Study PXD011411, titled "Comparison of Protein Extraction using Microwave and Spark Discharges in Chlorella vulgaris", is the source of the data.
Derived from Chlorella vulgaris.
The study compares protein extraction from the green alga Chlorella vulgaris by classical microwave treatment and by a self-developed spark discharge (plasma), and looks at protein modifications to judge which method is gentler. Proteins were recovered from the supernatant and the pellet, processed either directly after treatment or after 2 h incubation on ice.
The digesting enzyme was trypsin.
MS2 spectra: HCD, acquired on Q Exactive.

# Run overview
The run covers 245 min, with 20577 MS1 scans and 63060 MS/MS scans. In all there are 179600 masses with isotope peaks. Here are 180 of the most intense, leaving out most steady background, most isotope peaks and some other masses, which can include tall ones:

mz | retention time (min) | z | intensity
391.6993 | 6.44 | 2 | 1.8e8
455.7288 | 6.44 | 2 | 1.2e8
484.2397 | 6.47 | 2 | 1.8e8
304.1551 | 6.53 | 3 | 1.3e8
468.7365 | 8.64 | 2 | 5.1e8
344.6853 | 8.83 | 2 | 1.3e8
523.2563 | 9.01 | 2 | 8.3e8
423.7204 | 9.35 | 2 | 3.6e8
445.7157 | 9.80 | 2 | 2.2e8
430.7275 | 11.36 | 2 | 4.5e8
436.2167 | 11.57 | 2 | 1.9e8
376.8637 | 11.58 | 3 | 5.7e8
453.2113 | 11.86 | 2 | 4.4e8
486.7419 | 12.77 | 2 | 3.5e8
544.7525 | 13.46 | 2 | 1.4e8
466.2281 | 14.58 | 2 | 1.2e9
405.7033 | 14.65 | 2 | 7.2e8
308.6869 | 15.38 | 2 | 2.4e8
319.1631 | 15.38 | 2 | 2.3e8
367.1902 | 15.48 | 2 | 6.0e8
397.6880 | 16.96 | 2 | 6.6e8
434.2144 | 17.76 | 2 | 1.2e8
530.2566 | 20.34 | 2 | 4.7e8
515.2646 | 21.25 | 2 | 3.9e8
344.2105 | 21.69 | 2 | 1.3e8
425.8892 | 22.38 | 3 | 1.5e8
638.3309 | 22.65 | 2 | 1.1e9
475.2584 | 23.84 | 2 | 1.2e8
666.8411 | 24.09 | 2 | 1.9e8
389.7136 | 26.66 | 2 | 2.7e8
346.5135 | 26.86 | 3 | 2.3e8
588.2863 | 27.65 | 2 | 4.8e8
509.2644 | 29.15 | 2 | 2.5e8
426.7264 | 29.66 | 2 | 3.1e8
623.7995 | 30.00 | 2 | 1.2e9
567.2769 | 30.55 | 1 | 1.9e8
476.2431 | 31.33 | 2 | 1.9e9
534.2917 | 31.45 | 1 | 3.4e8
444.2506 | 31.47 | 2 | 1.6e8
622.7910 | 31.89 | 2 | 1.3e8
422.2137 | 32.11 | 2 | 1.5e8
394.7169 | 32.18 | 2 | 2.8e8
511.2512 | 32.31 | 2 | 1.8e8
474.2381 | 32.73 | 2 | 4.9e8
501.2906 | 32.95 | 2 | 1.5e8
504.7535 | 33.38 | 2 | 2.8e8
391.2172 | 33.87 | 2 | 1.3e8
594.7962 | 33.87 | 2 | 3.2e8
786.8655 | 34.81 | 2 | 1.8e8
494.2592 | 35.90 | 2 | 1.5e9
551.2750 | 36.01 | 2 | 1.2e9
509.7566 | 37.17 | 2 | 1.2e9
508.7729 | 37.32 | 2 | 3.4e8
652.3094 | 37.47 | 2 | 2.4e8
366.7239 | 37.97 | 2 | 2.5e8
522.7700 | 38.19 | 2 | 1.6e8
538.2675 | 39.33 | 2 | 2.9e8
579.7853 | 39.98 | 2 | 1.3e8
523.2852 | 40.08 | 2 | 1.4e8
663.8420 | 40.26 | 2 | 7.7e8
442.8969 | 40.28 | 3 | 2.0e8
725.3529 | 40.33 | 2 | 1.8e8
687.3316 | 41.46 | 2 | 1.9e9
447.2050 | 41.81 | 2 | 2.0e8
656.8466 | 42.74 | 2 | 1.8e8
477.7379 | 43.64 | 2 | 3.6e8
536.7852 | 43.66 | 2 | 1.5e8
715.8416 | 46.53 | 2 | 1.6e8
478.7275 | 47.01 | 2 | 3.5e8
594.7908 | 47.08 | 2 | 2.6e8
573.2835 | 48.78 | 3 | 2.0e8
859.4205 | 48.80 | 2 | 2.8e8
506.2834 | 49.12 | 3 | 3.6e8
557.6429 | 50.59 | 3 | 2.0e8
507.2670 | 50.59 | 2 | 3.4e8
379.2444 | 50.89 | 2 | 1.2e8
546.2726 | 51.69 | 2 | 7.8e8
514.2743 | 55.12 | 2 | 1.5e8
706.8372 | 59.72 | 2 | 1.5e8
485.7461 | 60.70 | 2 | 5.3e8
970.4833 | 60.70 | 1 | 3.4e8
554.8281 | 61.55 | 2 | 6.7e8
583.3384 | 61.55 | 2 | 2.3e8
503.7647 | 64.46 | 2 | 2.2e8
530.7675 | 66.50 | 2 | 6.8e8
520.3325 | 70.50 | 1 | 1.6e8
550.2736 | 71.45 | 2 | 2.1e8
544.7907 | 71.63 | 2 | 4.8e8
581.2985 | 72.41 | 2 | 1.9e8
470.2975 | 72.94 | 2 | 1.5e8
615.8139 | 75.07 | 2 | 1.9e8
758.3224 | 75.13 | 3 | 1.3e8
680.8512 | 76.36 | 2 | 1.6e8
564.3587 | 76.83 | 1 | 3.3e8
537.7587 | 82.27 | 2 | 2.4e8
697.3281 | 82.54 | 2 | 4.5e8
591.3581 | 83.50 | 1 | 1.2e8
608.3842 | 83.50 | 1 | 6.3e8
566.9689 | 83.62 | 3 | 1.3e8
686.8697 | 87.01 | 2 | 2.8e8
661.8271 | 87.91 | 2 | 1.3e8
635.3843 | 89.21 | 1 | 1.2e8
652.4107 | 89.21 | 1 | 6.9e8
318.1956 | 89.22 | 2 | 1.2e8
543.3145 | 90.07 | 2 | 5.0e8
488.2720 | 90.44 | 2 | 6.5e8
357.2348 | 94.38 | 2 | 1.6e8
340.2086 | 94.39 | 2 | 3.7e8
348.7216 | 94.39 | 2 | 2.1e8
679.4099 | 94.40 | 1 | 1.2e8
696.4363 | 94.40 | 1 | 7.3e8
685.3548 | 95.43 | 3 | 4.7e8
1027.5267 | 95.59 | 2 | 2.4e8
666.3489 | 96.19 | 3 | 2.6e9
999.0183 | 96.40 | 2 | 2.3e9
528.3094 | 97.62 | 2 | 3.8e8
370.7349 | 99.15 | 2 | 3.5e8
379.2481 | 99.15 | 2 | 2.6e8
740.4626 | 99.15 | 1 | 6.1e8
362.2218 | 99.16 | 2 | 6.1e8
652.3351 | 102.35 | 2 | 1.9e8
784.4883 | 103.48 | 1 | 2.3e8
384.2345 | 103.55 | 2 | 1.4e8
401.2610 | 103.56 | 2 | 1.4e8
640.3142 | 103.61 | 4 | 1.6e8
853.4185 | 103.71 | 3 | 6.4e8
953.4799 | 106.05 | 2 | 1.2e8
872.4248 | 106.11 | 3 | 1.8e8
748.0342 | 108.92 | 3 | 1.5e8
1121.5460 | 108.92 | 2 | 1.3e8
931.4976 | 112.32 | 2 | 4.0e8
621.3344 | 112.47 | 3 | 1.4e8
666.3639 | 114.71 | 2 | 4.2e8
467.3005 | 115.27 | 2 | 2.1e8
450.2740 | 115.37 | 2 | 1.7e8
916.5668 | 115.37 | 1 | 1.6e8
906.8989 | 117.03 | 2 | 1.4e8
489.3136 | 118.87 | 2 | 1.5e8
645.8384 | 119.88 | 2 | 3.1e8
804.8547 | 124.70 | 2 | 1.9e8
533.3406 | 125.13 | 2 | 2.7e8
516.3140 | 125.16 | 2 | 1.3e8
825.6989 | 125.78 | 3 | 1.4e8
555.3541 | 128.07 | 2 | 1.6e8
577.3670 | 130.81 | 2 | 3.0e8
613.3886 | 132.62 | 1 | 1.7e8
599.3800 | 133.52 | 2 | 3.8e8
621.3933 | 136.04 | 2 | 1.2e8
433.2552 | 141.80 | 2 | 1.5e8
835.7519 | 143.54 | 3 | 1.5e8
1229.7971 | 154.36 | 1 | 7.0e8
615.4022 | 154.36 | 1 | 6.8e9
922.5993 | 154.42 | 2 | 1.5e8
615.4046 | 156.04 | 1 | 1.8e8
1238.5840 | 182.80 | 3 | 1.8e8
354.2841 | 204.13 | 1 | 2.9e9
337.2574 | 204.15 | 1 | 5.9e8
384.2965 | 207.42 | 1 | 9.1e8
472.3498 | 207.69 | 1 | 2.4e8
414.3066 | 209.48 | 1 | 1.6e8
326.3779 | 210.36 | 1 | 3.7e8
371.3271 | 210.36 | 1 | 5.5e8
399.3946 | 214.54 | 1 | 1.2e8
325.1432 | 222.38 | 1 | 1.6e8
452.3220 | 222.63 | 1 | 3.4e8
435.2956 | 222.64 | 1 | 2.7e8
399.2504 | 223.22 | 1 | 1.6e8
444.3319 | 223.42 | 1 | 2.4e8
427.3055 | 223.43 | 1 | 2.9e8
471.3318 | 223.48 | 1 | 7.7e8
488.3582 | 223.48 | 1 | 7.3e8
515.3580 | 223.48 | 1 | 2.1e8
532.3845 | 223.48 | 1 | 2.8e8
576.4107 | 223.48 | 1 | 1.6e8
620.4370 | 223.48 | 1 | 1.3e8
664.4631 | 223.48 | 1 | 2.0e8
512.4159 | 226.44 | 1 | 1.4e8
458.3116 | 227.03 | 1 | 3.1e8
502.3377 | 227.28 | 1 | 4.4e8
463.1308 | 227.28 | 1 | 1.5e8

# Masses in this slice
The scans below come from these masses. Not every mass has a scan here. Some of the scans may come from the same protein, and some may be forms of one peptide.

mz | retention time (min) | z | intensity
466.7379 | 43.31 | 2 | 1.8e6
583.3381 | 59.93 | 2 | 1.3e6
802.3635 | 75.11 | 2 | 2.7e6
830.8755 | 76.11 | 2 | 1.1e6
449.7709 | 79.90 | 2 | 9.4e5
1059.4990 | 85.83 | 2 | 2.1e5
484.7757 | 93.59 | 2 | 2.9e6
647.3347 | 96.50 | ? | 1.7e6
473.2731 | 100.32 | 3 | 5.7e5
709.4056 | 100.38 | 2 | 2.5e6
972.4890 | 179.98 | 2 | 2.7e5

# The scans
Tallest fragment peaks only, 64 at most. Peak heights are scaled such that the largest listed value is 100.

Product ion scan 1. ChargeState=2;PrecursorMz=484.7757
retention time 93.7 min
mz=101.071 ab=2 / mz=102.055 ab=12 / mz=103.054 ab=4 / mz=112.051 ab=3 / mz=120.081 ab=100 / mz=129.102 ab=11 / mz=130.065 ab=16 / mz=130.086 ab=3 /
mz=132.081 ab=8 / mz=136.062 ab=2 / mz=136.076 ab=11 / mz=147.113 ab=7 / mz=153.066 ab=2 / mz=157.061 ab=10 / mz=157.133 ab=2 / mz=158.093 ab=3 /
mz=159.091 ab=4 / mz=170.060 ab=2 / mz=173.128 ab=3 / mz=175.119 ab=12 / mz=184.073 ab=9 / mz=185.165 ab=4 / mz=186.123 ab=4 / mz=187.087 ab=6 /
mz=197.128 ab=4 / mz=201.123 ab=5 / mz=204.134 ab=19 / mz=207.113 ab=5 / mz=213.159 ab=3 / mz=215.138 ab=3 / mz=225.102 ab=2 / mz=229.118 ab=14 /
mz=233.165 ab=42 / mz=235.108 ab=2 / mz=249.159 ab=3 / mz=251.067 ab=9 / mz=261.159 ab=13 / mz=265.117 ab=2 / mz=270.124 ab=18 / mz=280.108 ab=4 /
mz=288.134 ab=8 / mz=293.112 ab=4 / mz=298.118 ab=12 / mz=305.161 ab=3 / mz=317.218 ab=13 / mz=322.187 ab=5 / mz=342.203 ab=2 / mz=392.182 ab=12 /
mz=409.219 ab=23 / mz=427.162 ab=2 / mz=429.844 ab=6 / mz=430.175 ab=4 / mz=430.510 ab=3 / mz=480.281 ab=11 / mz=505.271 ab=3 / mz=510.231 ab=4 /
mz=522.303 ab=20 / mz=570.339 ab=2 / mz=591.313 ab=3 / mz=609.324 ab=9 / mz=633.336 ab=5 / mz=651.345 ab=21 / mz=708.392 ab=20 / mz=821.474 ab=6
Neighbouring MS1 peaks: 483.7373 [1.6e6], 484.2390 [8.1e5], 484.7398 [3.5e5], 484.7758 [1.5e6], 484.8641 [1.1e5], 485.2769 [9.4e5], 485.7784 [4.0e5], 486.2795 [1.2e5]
Peptide call: FLVEYLGK
Assignment confidence: 0.99
Alternatives: none in contention
Peaks accounted for:
y1+ +K: 147.11
y2+ +G: 204.13
y3+ +L: 317.22
y4+ +Y: 480.28
y5+ +E: 609.32
y6+ +V: 708.39
y7+ +L: 821.47
b2+ +FL: 261.16
y1-H2O+: 129.10
y1-NH3+: 130.09
y2-H2O+: 186.12
y5-H2O+: 591.31
a2+: 233.17
int. LV-CO: 185.17
int. VE-CO: 201.12
int. LV: 213.16
int. VE: 229.12
int. EY-CO: 265.12
int. EY: 293.11
int. LVE: 342.20
int. VEY: 392.18
imm(E): 102.06
imm(F): 120.08
imm(Y): 136.08

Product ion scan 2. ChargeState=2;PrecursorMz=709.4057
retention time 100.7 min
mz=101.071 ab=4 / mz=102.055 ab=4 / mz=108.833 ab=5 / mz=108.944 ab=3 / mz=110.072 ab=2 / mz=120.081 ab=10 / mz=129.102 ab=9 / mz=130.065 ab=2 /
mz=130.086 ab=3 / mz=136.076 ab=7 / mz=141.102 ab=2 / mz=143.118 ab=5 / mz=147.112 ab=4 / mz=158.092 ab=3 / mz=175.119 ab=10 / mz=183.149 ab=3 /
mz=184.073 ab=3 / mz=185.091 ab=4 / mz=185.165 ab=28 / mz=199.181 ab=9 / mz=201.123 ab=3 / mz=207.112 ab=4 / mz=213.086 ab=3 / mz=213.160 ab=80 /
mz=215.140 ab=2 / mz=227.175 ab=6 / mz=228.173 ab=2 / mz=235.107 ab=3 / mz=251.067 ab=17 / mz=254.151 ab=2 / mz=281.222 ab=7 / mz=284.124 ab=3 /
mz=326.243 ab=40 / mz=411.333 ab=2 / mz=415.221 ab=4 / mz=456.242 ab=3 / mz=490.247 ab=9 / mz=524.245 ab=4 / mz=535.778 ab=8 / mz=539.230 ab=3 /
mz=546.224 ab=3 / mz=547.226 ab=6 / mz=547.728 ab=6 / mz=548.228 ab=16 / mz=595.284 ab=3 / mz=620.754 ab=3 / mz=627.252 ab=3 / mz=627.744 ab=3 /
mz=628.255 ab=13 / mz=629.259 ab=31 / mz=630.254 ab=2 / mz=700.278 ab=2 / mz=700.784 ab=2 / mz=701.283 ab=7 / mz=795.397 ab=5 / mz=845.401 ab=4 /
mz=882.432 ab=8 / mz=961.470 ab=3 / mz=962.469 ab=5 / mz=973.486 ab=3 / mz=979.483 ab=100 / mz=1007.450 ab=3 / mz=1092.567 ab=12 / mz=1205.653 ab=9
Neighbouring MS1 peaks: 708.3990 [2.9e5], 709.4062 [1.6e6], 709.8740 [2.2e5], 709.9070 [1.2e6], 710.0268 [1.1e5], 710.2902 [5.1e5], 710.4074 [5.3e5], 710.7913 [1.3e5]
Peptide call: VLIIPSSLAYGER
Assignment confidence: 0.99
Alternatives: none in contention
Peaks accounted for:
y1+ +R: 175.12
y4+ +YGE: 524.25
y5+ +A: 595.28
y7+ +SL: 795.40
y8+ +S: 882.43
y9+ +P: 979.48
y9++: 490.25
y10+ +I: 1092.57
y11+ +I: 1205.65
b2+ +VL: 213.16
b3+ +I: 326.24
y1-NH3+: 158.09
y9-H2O+: 961.47
a2+: 185.17
int. PS: 185.09
int. LI-CO: 199.18
int. SL: 201.12
int. AY-CO: 207.11
int. LI: 227.18
int. AY: 235.11
int. PSSLA: 456.24
imm(E): 102.06
imm(Y): 136.08

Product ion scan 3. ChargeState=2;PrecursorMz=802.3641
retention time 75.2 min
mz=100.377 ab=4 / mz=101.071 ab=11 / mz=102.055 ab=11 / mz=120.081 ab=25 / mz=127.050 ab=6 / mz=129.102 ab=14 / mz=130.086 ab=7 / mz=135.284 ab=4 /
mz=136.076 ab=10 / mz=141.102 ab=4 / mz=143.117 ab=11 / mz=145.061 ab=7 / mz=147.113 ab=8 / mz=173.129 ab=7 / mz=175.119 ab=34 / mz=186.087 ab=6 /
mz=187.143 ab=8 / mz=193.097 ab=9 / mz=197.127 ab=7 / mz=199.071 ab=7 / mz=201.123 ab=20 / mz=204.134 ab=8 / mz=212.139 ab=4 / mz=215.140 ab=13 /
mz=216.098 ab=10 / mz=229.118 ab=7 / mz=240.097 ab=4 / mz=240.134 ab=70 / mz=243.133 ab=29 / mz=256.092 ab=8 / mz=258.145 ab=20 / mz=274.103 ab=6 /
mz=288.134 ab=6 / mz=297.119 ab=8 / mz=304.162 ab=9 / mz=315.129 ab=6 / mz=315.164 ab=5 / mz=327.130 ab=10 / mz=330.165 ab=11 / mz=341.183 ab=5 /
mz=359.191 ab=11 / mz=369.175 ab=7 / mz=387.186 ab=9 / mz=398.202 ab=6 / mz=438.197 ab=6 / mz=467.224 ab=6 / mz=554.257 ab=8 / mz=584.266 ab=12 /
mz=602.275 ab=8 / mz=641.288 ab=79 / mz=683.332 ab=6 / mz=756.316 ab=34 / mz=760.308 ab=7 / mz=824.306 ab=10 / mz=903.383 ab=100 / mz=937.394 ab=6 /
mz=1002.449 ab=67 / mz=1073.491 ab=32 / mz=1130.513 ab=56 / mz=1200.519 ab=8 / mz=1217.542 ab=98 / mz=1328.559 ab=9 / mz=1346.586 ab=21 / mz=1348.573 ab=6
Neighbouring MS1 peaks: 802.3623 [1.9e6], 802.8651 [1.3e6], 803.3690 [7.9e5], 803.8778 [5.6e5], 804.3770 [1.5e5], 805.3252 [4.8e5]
Peptide call: GSLESGAVFDSSYER
Assignment confidence: 0.99
Alternatives: none in contention
Peaks accounted for:
y1+ +R: 175.12
y2+ +E: 304.16
y3+ +Y: 467.22
y4+ +S: 554.26
y5+ +S: 641.29
y6+ +D: 756.32
y7+ +F: 903.38
y8+ +V: 1002.45
y9+ +A: 1073.49
y10+ +G: 1130.51
y11+ +S: 1217.54
y12+ +E: 1346.59
b2+ +GS: 145.06
b3+ +L: 258.15
b4+ +E: 387.19
b7+ +SGA: 602.28
y11-NH3+: 1200.52
b2-H2O+: 127.05
b3-H2O+: 240.13
b4-H2O+: 369.18
b7-H2O+: 584.27
b8-H2O+: 683.33
a4+: 359.19
int. SL-CO: 173.13
int. SL: 201.12
int. LE-CO: 215.14
int. SGA: 216.10
int. LE: 243.13
int. ESG-H2O: 256.09
int. ESG: 274.10
int. SGAV: 315.16
int. SLE: 330.17
imm(E): 102.06
imm(F): 120.08
imm(Y): 136.08

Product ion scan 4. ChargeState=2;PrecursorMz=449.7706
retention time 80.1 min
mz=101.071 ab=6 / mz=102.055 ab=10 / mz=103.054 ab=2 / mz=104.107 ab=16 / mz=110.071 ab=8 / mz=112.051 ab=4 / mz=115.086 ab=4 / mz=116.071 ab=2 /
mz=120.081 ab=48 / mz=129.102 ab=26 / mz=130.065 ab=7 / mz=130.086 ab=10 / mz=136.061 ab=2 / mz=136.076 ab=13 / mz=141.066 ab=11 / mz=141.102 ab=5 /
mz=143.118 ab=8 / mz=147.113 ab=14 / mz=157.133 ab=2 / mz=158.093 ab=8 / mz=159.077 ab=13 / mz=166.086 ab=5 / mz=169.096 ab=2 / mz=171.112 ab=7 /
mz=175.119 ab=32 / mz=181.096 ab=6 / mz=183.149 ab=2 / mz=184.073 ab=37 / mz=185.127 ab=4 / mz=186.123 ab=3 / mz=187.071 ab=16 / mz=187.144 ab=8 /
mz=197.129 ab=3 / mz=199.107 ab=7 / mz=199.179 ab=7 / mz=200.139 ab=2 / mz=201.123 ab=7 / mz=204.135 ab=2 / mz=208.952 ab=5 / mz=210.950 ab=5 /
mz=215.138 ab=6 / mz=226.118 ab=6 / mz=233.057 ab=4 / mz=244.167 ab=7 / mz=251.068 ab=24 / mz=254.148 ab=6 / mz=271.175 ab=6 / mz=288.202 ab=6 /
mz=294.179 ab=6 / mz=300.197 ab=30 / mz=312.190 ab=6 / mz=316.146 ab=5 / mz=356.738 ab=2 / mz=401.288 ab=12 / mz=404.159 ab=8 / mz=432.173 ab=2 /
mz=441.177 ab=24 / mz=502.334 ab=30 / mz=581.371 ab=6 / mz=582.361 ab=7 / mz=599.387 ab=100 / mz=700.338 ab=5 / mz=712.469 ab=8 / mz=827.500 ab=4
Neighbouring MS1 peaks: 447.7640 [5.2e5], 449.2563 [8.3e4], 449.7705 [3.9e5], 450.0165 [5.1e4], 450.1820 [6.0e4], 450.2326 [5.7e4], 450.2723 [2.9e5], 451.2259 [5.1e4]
Peptide call: ADLPTLLR
Assignment confidence: 0.99
Alternatives: none in contention
Peaks accounted for:
y1+ +R: 175.12
y2+ +L: 288.20
y3+ +L: 401.29
y4+ +T: 502.33
y5+ +P: 599.39
y5++: 300.20
y6+ +L: 712.47
y6++: 356.74
y7+ +D: 827.50
b2+ +AD: 187.07
y1-NH3+: 158.09
y2-NH3+: 271.18
y5-H2O+: 581.37
y5-NH3+: 582.36
a2+: 159.08
int. PT-CO: 171.11
int. PT-H2O: 181.10
int. TL-CO: 187.14
int. TL-H2O: 197.13
int. PT: 199.11
int. TL: 215.14
int. LPT-H2O: 294.18
int. LPT: 312.19

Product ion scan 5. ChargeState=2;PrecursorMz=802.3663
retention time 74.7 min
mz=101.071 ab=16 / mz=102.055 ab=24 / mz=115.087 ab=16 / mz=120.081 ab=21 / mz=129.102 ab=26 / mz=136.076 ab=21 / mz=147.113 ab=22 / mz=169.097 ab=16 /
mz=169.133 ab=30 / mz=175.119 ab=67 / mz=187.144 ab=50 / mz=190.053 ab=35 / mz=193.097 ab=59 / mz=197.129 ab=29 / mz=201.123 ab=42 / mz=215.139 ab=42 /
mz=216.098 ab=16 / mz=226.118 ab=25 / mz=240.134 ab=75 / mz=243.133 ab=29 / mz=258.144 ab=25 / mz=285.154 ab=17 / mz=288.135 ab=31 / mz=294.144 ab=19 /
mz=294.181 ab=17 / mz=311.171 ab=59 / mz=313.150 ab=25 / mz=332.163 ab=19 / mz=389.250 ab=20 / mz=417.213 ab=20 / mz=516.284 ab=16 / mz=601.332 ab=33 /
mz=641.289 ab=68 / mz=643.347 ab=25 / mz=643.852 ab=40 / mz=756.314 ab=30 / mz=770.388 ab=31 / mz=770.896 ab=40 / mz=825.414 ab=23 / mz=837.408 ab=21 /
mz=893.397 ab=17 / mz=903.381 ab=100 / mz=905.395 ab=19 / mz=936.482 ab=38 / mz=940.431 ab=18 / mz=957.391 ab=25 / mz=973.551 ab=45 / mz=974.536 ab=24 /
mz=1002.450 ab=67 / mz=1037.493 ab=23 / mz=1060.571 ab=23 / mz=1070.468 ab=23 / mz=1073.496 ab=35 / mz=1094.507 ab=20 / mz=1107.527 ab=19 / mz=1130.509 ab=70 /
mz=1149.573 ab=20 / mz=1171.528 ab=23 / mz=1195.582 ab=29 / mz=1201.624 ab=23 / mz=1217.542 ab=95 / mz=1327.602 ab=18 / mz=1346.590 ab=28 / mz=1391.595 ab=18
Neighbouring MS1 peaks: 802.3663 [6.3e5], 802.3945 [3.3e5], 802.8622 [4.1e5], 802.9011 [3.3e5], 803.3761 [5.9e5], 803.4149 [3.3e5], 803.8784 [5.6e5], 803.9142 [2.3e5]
The same precursor as scan 3. Shared peaks include scan 3's y5+, y6+, y7+, y8+, y9+, y10+, y11+ and y12+.
Peptide call: GSLESGAVFDSSYER
Assignment confidence: 0.99
Alternatives: none in contention
Peaks accounted for:
y1+ +R: 175.12
y5+: 641.29
y6+ +D: 756.31
y7+ +F: 903.38
y8+ +V: 1002.45
y9+ +A: 1073.50
y10+ +G: 1130.51
y11+ +S: 1217.54
y12+ +E: 1346.59
b3+ +GSL: 258.14
b3-H2O+: 240.13
int. SGA: 216.10
imm(E): 102.06
imm(F): 120.08
imm(Y): 136.08

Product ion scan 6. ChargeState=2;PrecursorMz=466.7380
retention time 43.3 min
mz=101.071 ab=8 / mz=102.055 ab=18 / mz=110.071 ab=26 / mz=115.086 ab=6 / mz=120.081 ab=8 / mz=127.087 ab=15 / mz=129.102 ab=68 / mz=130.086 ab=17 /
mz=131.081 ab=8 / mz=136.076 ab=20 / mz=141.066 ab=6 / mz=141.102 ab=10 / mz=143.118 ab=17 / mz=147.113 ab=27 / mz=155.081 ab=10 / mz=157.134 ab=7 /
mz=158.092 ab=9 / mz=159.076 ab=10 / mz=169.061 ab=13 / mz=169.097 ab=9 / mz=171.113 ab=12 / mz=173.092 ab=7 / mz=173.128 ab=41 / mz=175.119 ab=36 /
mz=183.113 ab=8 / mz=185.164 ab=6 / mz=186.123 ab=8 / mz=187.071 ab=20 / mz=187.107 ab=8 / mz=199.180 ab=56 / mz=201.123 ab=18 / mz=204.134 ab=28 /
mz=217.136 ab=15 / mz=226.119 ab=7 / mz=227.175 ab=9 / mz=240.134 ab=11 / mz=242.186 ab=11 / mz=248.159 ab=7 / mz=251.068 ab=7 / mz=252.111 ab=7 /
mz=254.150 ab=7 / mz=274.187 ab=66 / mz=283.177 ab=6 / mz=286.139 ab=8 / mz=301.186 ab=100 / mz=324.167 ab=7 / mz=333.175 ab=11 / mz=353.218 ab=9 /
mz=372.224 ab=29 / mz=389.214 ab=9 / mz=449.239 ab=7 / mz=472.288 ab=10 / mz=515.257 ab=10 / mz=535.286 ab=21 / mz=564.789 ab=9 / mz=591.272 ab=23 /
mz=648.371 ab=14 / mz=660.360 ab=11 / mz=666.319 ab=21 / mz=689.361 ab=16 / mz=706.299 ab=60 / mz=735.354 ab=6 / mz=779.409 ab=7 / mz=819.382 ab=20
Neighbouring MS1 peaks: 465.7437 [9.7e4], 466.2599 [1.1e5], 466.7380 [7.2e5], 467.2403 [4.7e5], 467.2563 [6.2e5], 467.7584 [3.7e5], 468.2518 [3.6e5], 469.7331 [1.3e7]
Peptide call: LLDSDDVR
Assignment confidence: 0.90
Alternatives: none in contention
Peaks accounted for:
y1+ +R: 175.12
y2+ +V: 274.19
y3+ +D: 389.21
y5+ +SD: 591.27
y6+ +D: 706.30
y7+ +L: 819.38
b2+ +LL: 227.18
y1-NH3+: 158.09
a2+: 199.18

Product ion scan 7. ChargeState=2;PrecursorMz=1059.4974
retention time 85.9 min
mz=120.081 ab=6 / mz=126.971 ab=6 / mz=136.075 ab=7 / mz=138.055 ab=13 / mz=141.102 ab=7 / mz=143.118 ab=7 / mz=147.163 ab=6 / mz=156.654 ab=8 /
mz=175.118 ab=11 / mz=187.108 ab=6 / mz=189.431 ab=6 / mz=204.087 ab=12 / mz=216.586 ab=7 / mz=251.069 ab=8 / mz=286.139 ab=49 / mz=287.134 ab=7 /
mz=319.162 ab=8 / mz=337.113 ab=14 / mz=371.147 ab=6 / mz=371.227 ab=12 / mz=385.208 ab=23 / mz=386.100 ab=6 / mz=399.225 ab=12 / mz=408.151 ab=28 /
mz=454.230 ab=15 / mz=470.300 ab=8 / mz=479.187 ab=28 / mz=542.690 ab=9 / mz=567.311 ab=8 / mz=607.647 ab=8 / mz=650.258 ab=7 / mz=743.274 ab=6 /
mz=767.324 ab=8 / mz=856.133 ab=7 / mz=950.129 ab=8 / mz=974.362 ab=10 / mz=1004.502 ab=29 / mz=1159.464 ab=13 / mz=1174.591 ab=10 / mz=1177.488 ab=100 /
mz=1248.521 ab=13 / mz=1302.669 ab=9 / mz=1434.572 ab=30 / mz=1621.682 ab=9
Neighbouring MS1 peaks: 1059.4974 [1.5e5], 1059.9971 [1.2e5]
Peptide call: IDGIVSVDAAPSGGTGATDDN[+0.9840]GK
Assignment confidence: 0.80
Alternatives: none in contention
Peaks accounted for:
y3+ +N[+0.9840]GK: 319.16
y6+ +TDD: 650.26
y13+: 1177.49
y14+ +A: 1248.52
y16+ +DA: 1434.57
y17++ +V: 767.32
b3+ +IDG: 286.14
b4+ +I: 399.23
y2-NH3+: 187.11
y13-H2O+: 1159.46
b6-H2O+: 567.31
a4+: 371.23
int. GTGA: 287.13
int. DGIV: 385.21

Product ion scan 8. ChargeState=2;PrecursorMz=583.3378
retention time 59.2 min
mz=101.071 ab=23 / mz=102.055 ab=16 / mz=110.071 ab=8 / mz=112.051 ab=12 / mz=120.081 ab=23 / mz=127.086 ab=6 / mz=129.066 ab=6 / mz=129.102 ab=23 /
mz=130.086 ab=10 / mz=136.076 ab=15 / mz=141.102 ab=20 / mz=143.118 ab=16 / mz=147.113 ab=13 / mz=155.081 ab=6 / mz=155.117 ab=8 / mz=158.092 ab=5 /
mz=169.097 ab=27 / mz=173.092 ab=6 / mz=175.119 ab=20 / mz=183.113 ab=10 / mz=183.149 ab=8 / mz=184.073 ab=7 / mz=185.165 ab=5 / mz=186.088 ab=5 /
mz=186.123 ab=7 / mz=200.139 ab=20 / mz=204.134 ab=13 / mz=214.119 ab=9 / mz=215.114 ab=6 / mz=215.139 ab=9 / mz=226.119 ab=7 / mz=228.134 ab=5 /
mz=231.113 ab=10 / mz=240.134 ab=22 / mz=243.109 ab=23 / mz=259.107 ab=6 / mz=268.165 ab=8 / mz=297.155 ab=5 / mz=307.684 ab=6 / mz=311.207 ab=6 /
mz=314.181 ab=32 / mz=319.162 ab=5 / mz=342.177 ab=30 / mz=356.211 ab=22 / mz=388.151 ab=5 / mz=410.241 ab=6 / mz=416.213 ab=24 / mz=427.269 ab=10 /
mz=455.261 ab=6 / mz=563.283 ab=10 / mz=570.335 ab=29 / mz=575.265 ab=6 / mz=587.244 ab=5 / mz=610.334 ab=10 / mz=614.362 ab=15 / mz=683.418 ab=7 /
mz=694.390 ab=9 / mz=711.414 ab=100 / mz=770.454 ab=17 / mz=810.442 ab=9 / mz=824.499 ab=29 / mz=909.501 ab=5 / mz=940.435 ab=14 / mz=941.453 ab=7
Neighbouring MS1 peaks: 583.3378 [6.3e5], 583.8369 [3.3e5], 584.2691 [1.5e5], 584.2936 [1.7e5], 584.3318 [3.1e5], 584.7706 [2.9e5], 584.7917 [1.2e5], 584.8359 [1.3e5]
Peptide call: GAGGVIPPGATLR
Assignment confidence: 0.98
Alternatives: none in contention
Peaks accounted for:
y1+ +R: 175.12
y6+: 614.36
y6++: 307.68
y7+ +P: 711.41
y7++: 356.21
y8+ +I: 824.50
b2+ +GA: 129.07
b3+ +G: 186.09
b4+ +G: 243.11
b5+ +V: 342.18
b6+ +I: 455.26
y7-NH3+: 694.39
a2+: 101.07
a3+: 158.09
a4+: 215.11
a5+: 314.18
a6+: 427.27
int. GGV: 214.12
int. PGA: 226.12

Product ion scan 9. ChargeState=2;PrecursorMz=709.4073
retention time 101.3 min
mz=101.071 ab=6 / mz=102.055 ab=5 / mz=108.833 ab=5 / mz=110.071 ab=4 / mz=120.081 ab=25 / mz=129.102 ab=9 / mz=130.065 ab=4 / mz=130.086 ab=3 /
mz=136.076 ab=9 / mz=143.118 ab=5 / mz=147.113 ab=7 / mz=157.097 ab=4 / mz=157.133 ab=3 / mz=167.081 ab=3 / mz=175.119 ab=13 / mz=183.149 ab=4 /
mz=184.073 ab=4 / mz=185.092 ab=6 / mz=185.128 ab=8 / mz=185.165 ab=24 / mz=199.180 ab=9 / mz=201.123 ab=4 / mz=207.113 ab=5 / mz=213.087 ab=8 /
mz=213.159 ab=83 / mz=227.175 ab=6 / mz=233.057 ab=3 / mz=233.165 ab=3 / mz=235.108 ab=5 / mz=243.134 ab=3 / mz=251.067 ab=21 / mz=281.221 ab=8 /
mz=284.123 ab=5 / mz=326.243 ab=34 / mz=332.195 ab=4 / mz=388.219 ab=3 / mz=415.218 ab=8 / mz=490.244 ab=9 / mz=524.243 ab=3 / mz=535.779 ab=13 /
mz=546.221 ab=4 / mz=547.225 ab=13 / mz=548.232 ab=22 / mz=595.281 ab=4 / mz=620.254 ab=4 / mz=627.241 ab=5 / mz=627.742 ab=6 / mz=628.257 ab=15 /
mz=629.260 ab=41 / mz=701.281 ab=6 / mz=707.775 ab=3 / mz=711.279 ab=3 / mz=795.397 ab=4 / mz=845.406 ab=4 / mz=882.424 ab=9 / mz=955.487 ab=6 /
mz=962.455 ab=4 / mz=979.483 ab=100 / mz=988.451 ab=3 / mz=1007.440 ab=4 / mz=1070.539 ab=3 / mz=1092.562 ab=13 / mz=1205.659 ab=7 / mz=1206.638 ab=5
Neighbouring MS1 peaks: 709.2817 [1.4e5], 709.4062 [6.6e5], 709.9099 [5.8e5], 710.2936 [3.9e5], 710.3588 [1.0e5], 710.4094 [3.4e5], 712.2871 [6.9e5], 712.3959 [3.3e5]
Same precursor as scan 2. Shared peaks include that scan's y4+, y5+, y7+, y8+, y9+, y9++, y10+ and y11+.
Peptide call: VLIIPSSLAYGER
Assignment confidence: 0.99
Alternatives: none in contention
Peaks accounted for:
y1+ +R: 175.12
y4+ +YGE: 524.24
y5+ +A: 595.28
y7+ +SL: 795.40
y8+ +S: 882.42
y9+ +P: 979.48
y9++: 490.24
y10+ +I: 1092.56
y11+ +I: 1205.66
b2+ +VL: 213.16
b3+ +I: 326.24
y9-NH3+: 962.46
a2+: 185.17
int. PS-CO: 157.10
int. LA-CO: 157.13
int. PS-H2O: 167.08
int. PS: 185.09
int. LA: 185.13
int. LI-CO: 199.18
int. SL: 201.12
int. AY-CO: 207.11
int. LI: 227.18
int. AY: 235.11
imm(E): 102.06
imm(Y): 136.08

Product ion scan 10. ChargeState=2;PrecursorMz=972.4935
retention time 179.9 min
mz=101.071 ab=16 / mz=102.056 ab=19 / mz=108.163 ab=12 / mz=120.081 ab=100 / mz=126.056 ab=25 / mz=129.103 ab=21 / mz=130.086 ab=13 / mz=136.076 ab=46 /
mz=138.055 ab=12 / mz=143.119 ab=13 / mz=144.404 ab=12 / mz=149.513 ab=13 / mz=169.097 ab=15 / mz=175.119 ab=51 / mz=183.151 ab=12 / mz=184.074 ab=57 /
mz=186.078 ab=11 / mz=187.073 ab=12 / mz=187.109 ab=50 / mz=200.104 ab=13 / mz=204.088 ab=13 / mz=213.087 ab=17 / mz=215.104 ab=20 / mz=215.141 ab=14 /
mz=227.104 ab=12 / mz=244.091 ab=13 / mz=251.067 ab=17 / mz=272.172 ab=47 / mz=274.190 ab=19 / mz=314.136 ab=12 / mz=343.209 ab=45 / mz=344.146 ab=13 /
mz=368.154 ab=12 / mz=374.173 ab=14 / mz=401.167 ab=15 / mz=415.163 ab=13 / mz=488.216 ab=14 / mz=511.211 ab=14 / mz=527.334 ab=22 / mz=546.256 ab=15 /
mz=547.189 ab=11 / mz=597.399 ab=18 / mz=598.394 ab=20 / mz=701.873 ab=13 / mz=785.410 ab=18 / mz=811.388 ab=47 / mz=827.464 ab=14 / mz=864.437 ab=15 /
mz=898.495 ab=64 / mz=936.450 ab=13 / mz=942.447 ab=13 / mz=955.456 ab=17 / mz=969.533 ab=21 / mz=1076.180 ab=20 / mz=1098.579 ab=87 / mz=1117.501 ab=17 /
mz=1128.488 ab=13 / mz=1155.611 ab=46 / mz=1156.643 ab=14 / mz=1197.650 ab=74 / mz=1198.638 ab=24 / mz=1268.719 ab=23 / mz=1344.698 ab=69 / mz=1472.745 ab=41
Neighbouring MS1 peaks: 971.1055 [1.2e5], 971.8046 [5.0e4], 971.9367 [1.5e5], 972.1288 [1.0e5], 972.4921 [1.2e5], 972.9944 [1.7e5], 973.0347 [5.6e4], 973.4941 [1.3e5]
Peptide call: DVEGAQFVEALEEALAPR
Assignment confidence: 0.99
Alternatives: none in contention
Peaks accounted for:
y1+ +R: 175.12
y2+ +P: 272.17
y3+ +A: 343.21
y5+ +AL: 527.33
y7+ +EE: 785.41
y8+ +L: 898.50
y9+ +A: 969.53
y10+ +E: 1098.58
y11+ +V: 1197.65
y12+ +F: 1344.70
b2+ +DV: 215.10
b3+ +E: 344.15
b4+ +G: 401.17
a2+: 187.11
int. AP: 169.10
int. EG: 187.07
int. AQ: 200.10
imm(Q): 101.07
imm(E): 102.06
imm(F): 120.08

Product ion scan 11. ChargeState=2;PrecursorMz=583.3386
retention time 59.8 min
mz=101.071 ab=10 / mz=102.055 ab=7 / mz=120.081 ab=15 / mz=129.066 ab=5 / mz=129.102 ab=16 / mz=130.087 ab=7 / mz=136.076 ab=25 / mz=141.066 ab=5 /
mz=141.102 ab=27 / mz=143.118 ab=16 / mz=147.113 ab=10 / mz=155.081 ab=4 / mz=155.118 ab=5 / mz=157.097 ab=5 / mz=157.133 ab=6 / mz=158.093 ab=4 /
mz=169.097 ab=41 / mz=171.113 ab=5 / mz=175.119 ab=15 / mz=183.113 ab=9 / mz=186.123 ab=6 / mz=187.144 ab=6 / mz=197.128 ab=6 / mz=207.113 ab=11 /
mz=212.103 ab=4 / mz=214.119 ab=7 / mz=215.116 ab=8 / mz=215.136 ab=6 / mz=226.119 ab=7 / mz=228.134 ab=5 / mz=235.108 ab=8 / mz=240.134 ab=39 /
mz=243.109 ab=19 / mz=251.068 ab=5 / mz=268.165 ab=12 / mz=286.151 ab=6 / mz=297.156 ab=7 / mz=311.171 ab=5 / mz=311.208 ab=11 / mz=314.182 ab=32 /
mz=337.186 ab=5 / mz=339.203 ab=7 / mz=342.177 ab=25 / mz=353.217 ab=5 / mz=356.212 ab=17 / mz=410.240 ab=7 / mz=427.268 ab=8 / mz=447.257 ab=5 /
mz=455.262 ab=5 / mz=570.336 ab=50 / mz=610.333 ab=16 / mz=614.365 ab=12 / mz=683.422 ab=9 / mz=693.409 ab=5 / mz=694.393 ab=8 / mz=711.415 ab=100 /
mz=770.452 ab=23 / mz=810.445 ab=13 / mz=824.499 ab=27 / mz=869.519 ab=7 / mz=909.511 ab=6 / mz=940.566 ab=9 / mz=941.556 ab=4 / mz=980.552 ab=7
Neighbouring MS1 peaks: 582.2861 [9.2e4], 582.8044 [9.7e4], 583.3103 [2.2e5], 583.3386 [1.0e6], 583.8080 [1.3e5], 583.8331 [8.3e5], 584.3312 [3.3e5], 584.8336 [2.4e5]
Same precursor as scan 8. The peaks in common include that scan's b4+, b5+, b6+, y1+, y6+, y7+, y7++ and y8+.
Peptide call: GAGGVIPPGATLR
Assignment confidence: 0.95
Alternatives: none in contention
Peaks accounted for:
y1+ +R: 175.12
y6+: 614.37
y7+ +P: 711.42
y7++: 356.21
y8+ +I: 824.50
b2+ +GA: 129.07
b4+ +GG: 243.11
b5+ +V: 342.18
b6+ +I: 455.26
y7-H2O+: 693.41
y7-NH3+: 694.39
a2+: 101.07
a3+: 158.09
a4+: 215.12
a5+: 314.18
a6+: 427.27
int. GGV: 214.12
int. PGA: 226.12

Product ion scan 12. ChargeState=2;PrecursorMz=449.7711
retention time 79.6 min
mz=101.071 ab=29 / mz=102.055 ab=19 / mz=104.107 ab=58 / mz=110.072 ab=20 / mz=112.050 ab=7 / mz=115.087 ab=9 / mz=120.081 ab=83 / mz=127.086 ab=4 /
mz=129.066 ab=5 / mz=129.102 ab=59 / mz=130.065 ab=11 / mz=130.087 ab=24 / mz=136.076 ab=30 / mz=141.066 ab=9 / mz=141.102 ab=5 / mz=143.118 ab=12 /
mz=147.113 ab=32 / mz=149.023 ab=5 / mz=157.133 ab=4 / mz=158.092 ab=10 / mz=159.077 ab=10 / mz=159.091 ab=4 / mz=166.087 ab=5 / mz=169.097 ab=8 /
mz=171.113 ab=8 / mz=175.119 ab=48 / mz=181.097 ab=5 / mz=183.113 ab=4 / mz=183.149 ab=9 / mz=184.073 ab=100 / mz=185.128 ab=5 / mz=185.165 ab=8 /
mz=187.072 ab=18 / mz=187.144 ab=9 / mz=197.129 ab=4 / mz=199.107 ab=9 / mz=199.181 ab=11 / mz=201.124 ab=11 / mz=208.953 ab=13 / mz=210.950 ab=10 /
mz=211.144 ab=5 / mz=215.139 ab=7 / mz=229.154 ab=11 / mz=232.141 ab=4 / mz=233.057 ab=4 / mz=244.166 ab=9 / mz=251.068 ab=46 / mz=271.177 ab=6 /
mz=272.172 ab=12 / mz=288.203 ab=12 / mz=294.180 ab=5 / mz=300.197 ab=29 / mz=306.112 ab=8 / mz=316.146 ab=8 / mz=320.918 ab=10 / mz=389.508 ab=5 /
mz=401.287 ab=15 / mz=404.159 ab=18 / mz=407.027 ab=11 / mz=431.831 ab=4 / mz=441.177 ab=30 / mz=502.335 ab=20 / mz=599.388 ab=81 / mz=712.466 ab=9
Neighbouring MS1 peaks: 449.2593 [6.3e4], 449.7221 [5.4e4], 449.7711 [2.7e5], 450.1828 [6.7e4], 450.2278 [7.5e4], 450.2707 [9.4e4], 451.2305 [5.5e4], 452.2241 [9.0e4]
Same precursor as scan 4. The peaks in common include scan 4's b2+, y1+, y2+, y3+, y4+, y5+, y5++ and y6+.
Peptide call: ADLPTLLR
Assignment confidence: 0.99
Alternatives: none in contention
Peaks accounted for:
y1+ +R: 175.12
y2+ +L: 288.20
y3+ +L: 401.29
y4+ +T: 502.34
y5+ +P: 599.39
y5++: 300.20
y6+ +L: 712.47
b2+ +AD: 187.07
y1-NH3+: 158.09
y2-NH3+: 271.18
a2+: 159.08

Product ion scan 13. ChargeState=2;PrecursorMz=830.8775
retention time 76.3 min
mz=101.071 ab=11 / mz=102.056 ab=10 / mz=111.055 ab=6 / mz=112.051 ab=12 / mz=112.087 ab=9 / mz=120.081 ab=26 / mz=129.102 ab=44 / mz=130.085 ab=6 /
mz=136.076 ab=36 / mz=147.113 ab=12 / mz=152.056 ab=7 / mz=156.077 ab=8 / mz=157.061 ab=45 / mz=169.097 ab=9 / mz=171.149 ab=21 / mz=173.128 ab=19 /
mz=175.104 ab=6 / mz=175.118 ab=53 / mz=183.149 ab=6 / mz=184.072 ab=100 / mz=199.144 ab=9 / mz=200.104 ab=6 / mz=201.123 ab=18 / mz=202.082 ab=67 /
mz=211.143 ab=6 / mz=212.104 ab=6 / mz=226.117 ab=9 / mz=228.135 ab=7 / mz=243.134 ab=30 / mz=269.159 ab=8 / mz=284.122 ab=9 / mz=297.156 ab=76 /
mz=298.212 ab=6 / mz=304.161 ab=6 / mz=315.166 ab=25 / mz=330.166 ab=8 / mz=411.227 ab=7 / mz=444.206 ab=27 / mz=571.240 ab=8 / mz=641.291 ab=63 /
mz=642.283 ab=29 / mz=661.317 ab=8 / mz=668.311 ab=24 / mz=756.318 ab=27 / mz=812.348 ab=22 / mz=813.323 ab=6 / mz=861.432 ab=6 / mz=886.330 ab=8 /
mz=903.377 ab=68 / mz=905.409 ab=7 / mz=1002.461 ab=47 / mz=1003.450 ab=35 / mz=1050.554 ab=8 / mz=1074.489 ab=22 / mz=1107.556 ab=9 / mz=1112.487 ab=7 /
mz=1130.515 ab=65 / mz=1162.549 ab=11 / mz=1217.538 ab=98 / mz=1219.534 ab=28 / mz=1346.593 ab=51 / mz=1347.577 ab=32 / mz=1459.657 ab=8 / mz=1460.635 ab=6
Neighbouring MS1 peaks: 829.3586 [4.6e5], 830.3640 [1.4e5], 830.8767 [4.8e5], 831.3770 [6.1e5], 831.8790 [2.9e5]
Compared with scan 5, this peptide measures about 57.02 Da heavier. Recurring here: that scan's y1+, y5+, y6+, y7+, y8+, y10+, y11+ and y12+. Shifted by that mass: scan 5's b3+ to 315.17.
Peptide call: [+57.0215]-GSLESGAVFDSSYER
Assignment confidence: 0.70
Alternatives: none in contention
Peaks accounted for:
y1+ +R: 175.12
y2+ +E: 304.16
y5+ +SSY: 641.29
y6+ +D: 756.32
y7+ +F: 903.38
y8+ +V: 1002.46
y10+ +GA: 1130.52
y11+ +S: 1217.54
y12+ +E: 1346.59
y13+ +L: 1459.66
b2+ +[+57.0215]-GS: 202.08
b3+ +L: 315.17
b4+ +E: 444.21
y10-H2O+: 1112.49
b2-H2O+: 184.07
b3-H2O+: 297.16
int. SL-CO: 173.13
int. SL: 201.12
int. GAV: 228.14
int. LE: 243.13
int. SLE: 330.17
imm(E): 102.06
imm(R-NH3): 112.09
imm(F): 120.08
imm(Y): 136.08

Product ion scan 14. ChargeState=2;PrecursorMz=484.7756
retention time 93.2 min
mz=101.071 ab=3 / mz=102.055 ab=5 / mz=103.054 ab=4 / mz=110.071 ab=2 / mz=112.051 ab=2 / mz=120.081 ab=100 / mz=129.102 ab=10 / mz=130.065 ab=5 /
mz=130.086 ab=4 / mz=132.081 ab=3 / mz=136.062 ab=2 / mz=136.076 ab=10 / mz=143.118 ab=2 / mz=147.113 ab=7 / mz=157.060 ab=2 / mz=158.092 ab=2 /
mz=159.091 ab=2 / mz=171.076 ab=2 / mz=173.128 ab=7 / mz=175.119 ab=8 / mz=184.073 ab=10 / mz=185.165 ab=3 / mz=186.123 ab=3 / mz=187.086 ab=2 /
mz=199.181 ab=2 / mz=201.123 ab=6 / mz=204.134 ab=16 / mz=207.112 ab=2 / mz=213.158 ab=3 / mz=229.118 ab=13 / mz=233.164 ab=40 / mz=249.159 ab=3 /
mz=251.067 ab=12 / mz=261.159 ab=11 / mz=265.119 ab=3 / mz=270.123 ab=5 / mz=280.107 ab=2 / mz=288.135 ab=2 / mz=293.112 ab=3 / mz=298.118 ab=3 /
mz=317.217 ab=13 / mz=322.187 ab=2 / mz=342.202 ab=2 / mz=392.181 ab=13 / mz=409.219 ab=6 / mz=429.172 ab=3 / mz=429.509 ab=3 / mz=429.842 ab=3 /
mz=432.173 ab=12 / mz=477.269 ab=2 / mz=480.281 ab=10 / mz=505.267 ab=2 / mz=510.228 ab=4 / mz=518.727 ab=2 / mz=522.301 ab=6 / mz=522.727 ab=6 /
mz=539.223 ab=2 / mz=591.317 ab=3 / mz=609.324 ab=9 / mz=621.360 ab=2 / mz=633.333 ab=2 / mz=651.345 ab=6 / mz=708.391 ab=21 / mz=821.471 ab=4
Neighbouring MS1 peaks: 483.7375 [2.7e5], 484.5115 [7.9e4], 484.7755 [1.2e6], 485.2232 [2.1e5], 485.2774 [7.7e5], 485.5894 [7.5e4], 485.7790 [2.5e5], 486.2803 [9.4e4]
Same precursor as scan 1. The peaks in common include that scan's b2+, y1+, y2+, y3+, y4+, y5+, y6+ and y7+.
Peptide call: FLVEYLGK
Assignment confidence: 0.99
Alternatives: none in contention
Peaks accounted for:
y1+ +K: 147.11
y2+ +G: 204.13
y3+ +L: 317.22
y4+ +Y: 480.28
y5+ +E: 609.32
y6+ +V: 708.39
y7+ +L: 821.47
b2+ +FL: 261.16
y1-H2O+: 129.10
y1-NH3+: 130.09
y2-H2O+: 186.12
y5-H2O+: 591.32
a2+: 233.16
int. LV-CO: 185.17
int. VE-CO: 201.12
int. LV: 213.16
int. VE: 229.12
int. EY-CO: 265.12
int. EY: 293.11
int. LVE: 342.20
int. VEY: 392.18
int. LVEY: 505.27
imm(E): 102.06
imm(F): 120.08
imm(Y): 136.08

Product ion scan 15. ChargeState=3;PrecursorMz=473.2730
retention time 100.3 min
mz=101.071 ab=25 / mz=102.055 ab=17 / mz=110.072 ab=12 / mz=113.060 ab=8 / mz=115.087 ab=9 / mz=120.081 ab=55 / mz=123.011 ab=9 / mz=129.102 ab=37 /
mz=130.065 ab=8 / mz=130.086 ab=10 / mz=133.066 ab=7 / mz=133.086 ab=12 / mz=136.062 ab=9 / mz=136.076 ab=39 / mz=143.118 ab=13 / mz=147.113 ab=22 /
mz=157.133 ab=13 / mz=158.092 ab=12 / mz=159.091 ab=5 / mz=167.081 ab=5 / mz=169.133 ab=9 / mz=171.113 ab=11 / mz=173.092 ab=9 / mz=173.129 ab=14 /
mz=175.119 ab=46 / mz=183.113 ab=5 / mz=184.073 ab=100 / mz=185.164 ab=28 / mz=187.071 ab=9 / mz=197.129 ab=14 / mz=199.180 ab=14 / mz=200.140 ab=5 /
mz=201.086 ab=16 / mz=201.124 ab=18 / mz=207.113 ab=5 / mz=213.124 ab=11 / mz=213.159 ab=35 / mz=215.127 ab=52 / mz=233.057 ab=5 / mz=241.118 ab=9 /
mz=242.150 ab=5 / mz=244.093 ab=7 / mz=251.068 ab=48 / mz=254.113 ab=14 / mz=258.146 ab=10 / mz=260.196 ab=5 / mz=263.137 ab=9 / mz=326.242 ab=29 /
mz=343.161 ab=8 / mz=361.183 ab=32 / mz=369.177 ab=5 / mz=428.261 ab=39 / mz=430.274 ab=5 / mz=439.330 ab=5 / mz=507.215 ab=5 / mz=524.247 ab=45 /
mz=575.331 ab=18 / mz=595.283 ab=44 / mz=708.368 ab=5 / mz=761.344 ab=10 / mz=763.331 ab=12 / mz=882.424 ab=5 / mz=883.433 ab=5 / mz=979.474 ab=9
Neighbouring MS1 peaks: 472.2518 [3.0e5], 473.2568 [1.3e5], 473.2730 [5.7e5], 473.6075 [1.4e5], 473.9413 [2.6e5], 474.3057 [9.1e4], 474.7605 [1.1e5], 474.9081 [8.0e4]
The same neutral mass as scan 2, in a different charge state and at about the same time. The peaks in common include scan 2's b2+, b3+, y1+, y4+, y5+, y8+ and y9+.
Peptide call: VLIIPSSLAYGER
Assignment confidence: 0.99
Alternatives: none in contention
Peaks accounted for:
y1+ +R: 175.12
y3+ +GE: 361.18
y4+ +Y: 524.25
y5+ +A: 595.28
y6+ +L: 708.37
y8+ +SS: 882.42
y9+ +P: 979.47
b2+ +VL: 213.16
b3+ +I: 326.24
b4+ +I: 439.33
y1-NH3+: 158.09
y4-NH3+: 507.22
y4-NH3++: 254.11
a2+: 185.16
imm(E): 102.06
imm(Y): 136.08
y8+ 13C: 883.43

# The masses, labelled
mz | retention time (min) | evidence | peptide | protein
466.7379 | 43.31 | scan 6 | LLDSDDVR | Chalcone-flavonone isomerase family protein (A0A9D4TFE6)
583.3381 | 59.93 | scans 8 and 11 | GAGGVIPPGATLR | peptidylprolyl isomerase (A0A9D4TNT7)
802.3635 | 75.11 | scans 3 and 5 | GSLESGAVFDSSYER | peptidylprolyl isomerase (A0A9D4TNT7)
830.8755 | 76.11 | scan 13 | [+57.0215]-GSLESGAVFDSSYER (uncertain) | peptidylprolyl isomerase (A0A9D4TNT7), if the peptide is right
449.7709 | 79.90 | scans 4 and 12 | ADLPTLLR | Uncharacterized protein (A0A9D4TKV8)
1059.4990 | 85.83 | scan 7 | IDGIVSVDAAPSGGTGATDDN[+0.9840]GK (uncertain) | Uncharacterized protein (A0A9D4TKV8), if the peptide is right
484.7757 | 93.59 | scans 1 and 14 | FLVEYLGK | peptidylprolyl isomerase (A0A9D4TNT7)
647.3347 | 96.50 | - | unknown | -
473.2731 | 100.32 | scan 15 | VLIIPSSLAYGER | peptidylprolyl isomerase (A0A9D4TNT7)
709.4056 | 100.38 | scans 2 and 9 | VLIIPSSLAYGER | peptidylprolyl isomerase (A0A9D4TNT7)
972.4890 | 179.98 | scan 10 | DVEGAQFVEALEEALAPR | Chalcone-flavonone isomerase family protein (A0A9D4TFE6)

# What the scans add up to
- Scans 1, 2, 3, 5, 8, 9, 11, 14 and 15: 4 peptides of peptidylprolyl isomerase (D9Q98_005188, A0A9D4TNT7). These scans cover residues 103-117 and 154-187 of its 736 residues. Scan 13 may belong here too.
- Scans 6 and 10: 2 peptides of Chalcone-flavonone isomerase family protein (D9Q98_009554, A0A9D4TFE6). These scans cover residues 160-177 and 269-276 of its 285 residues.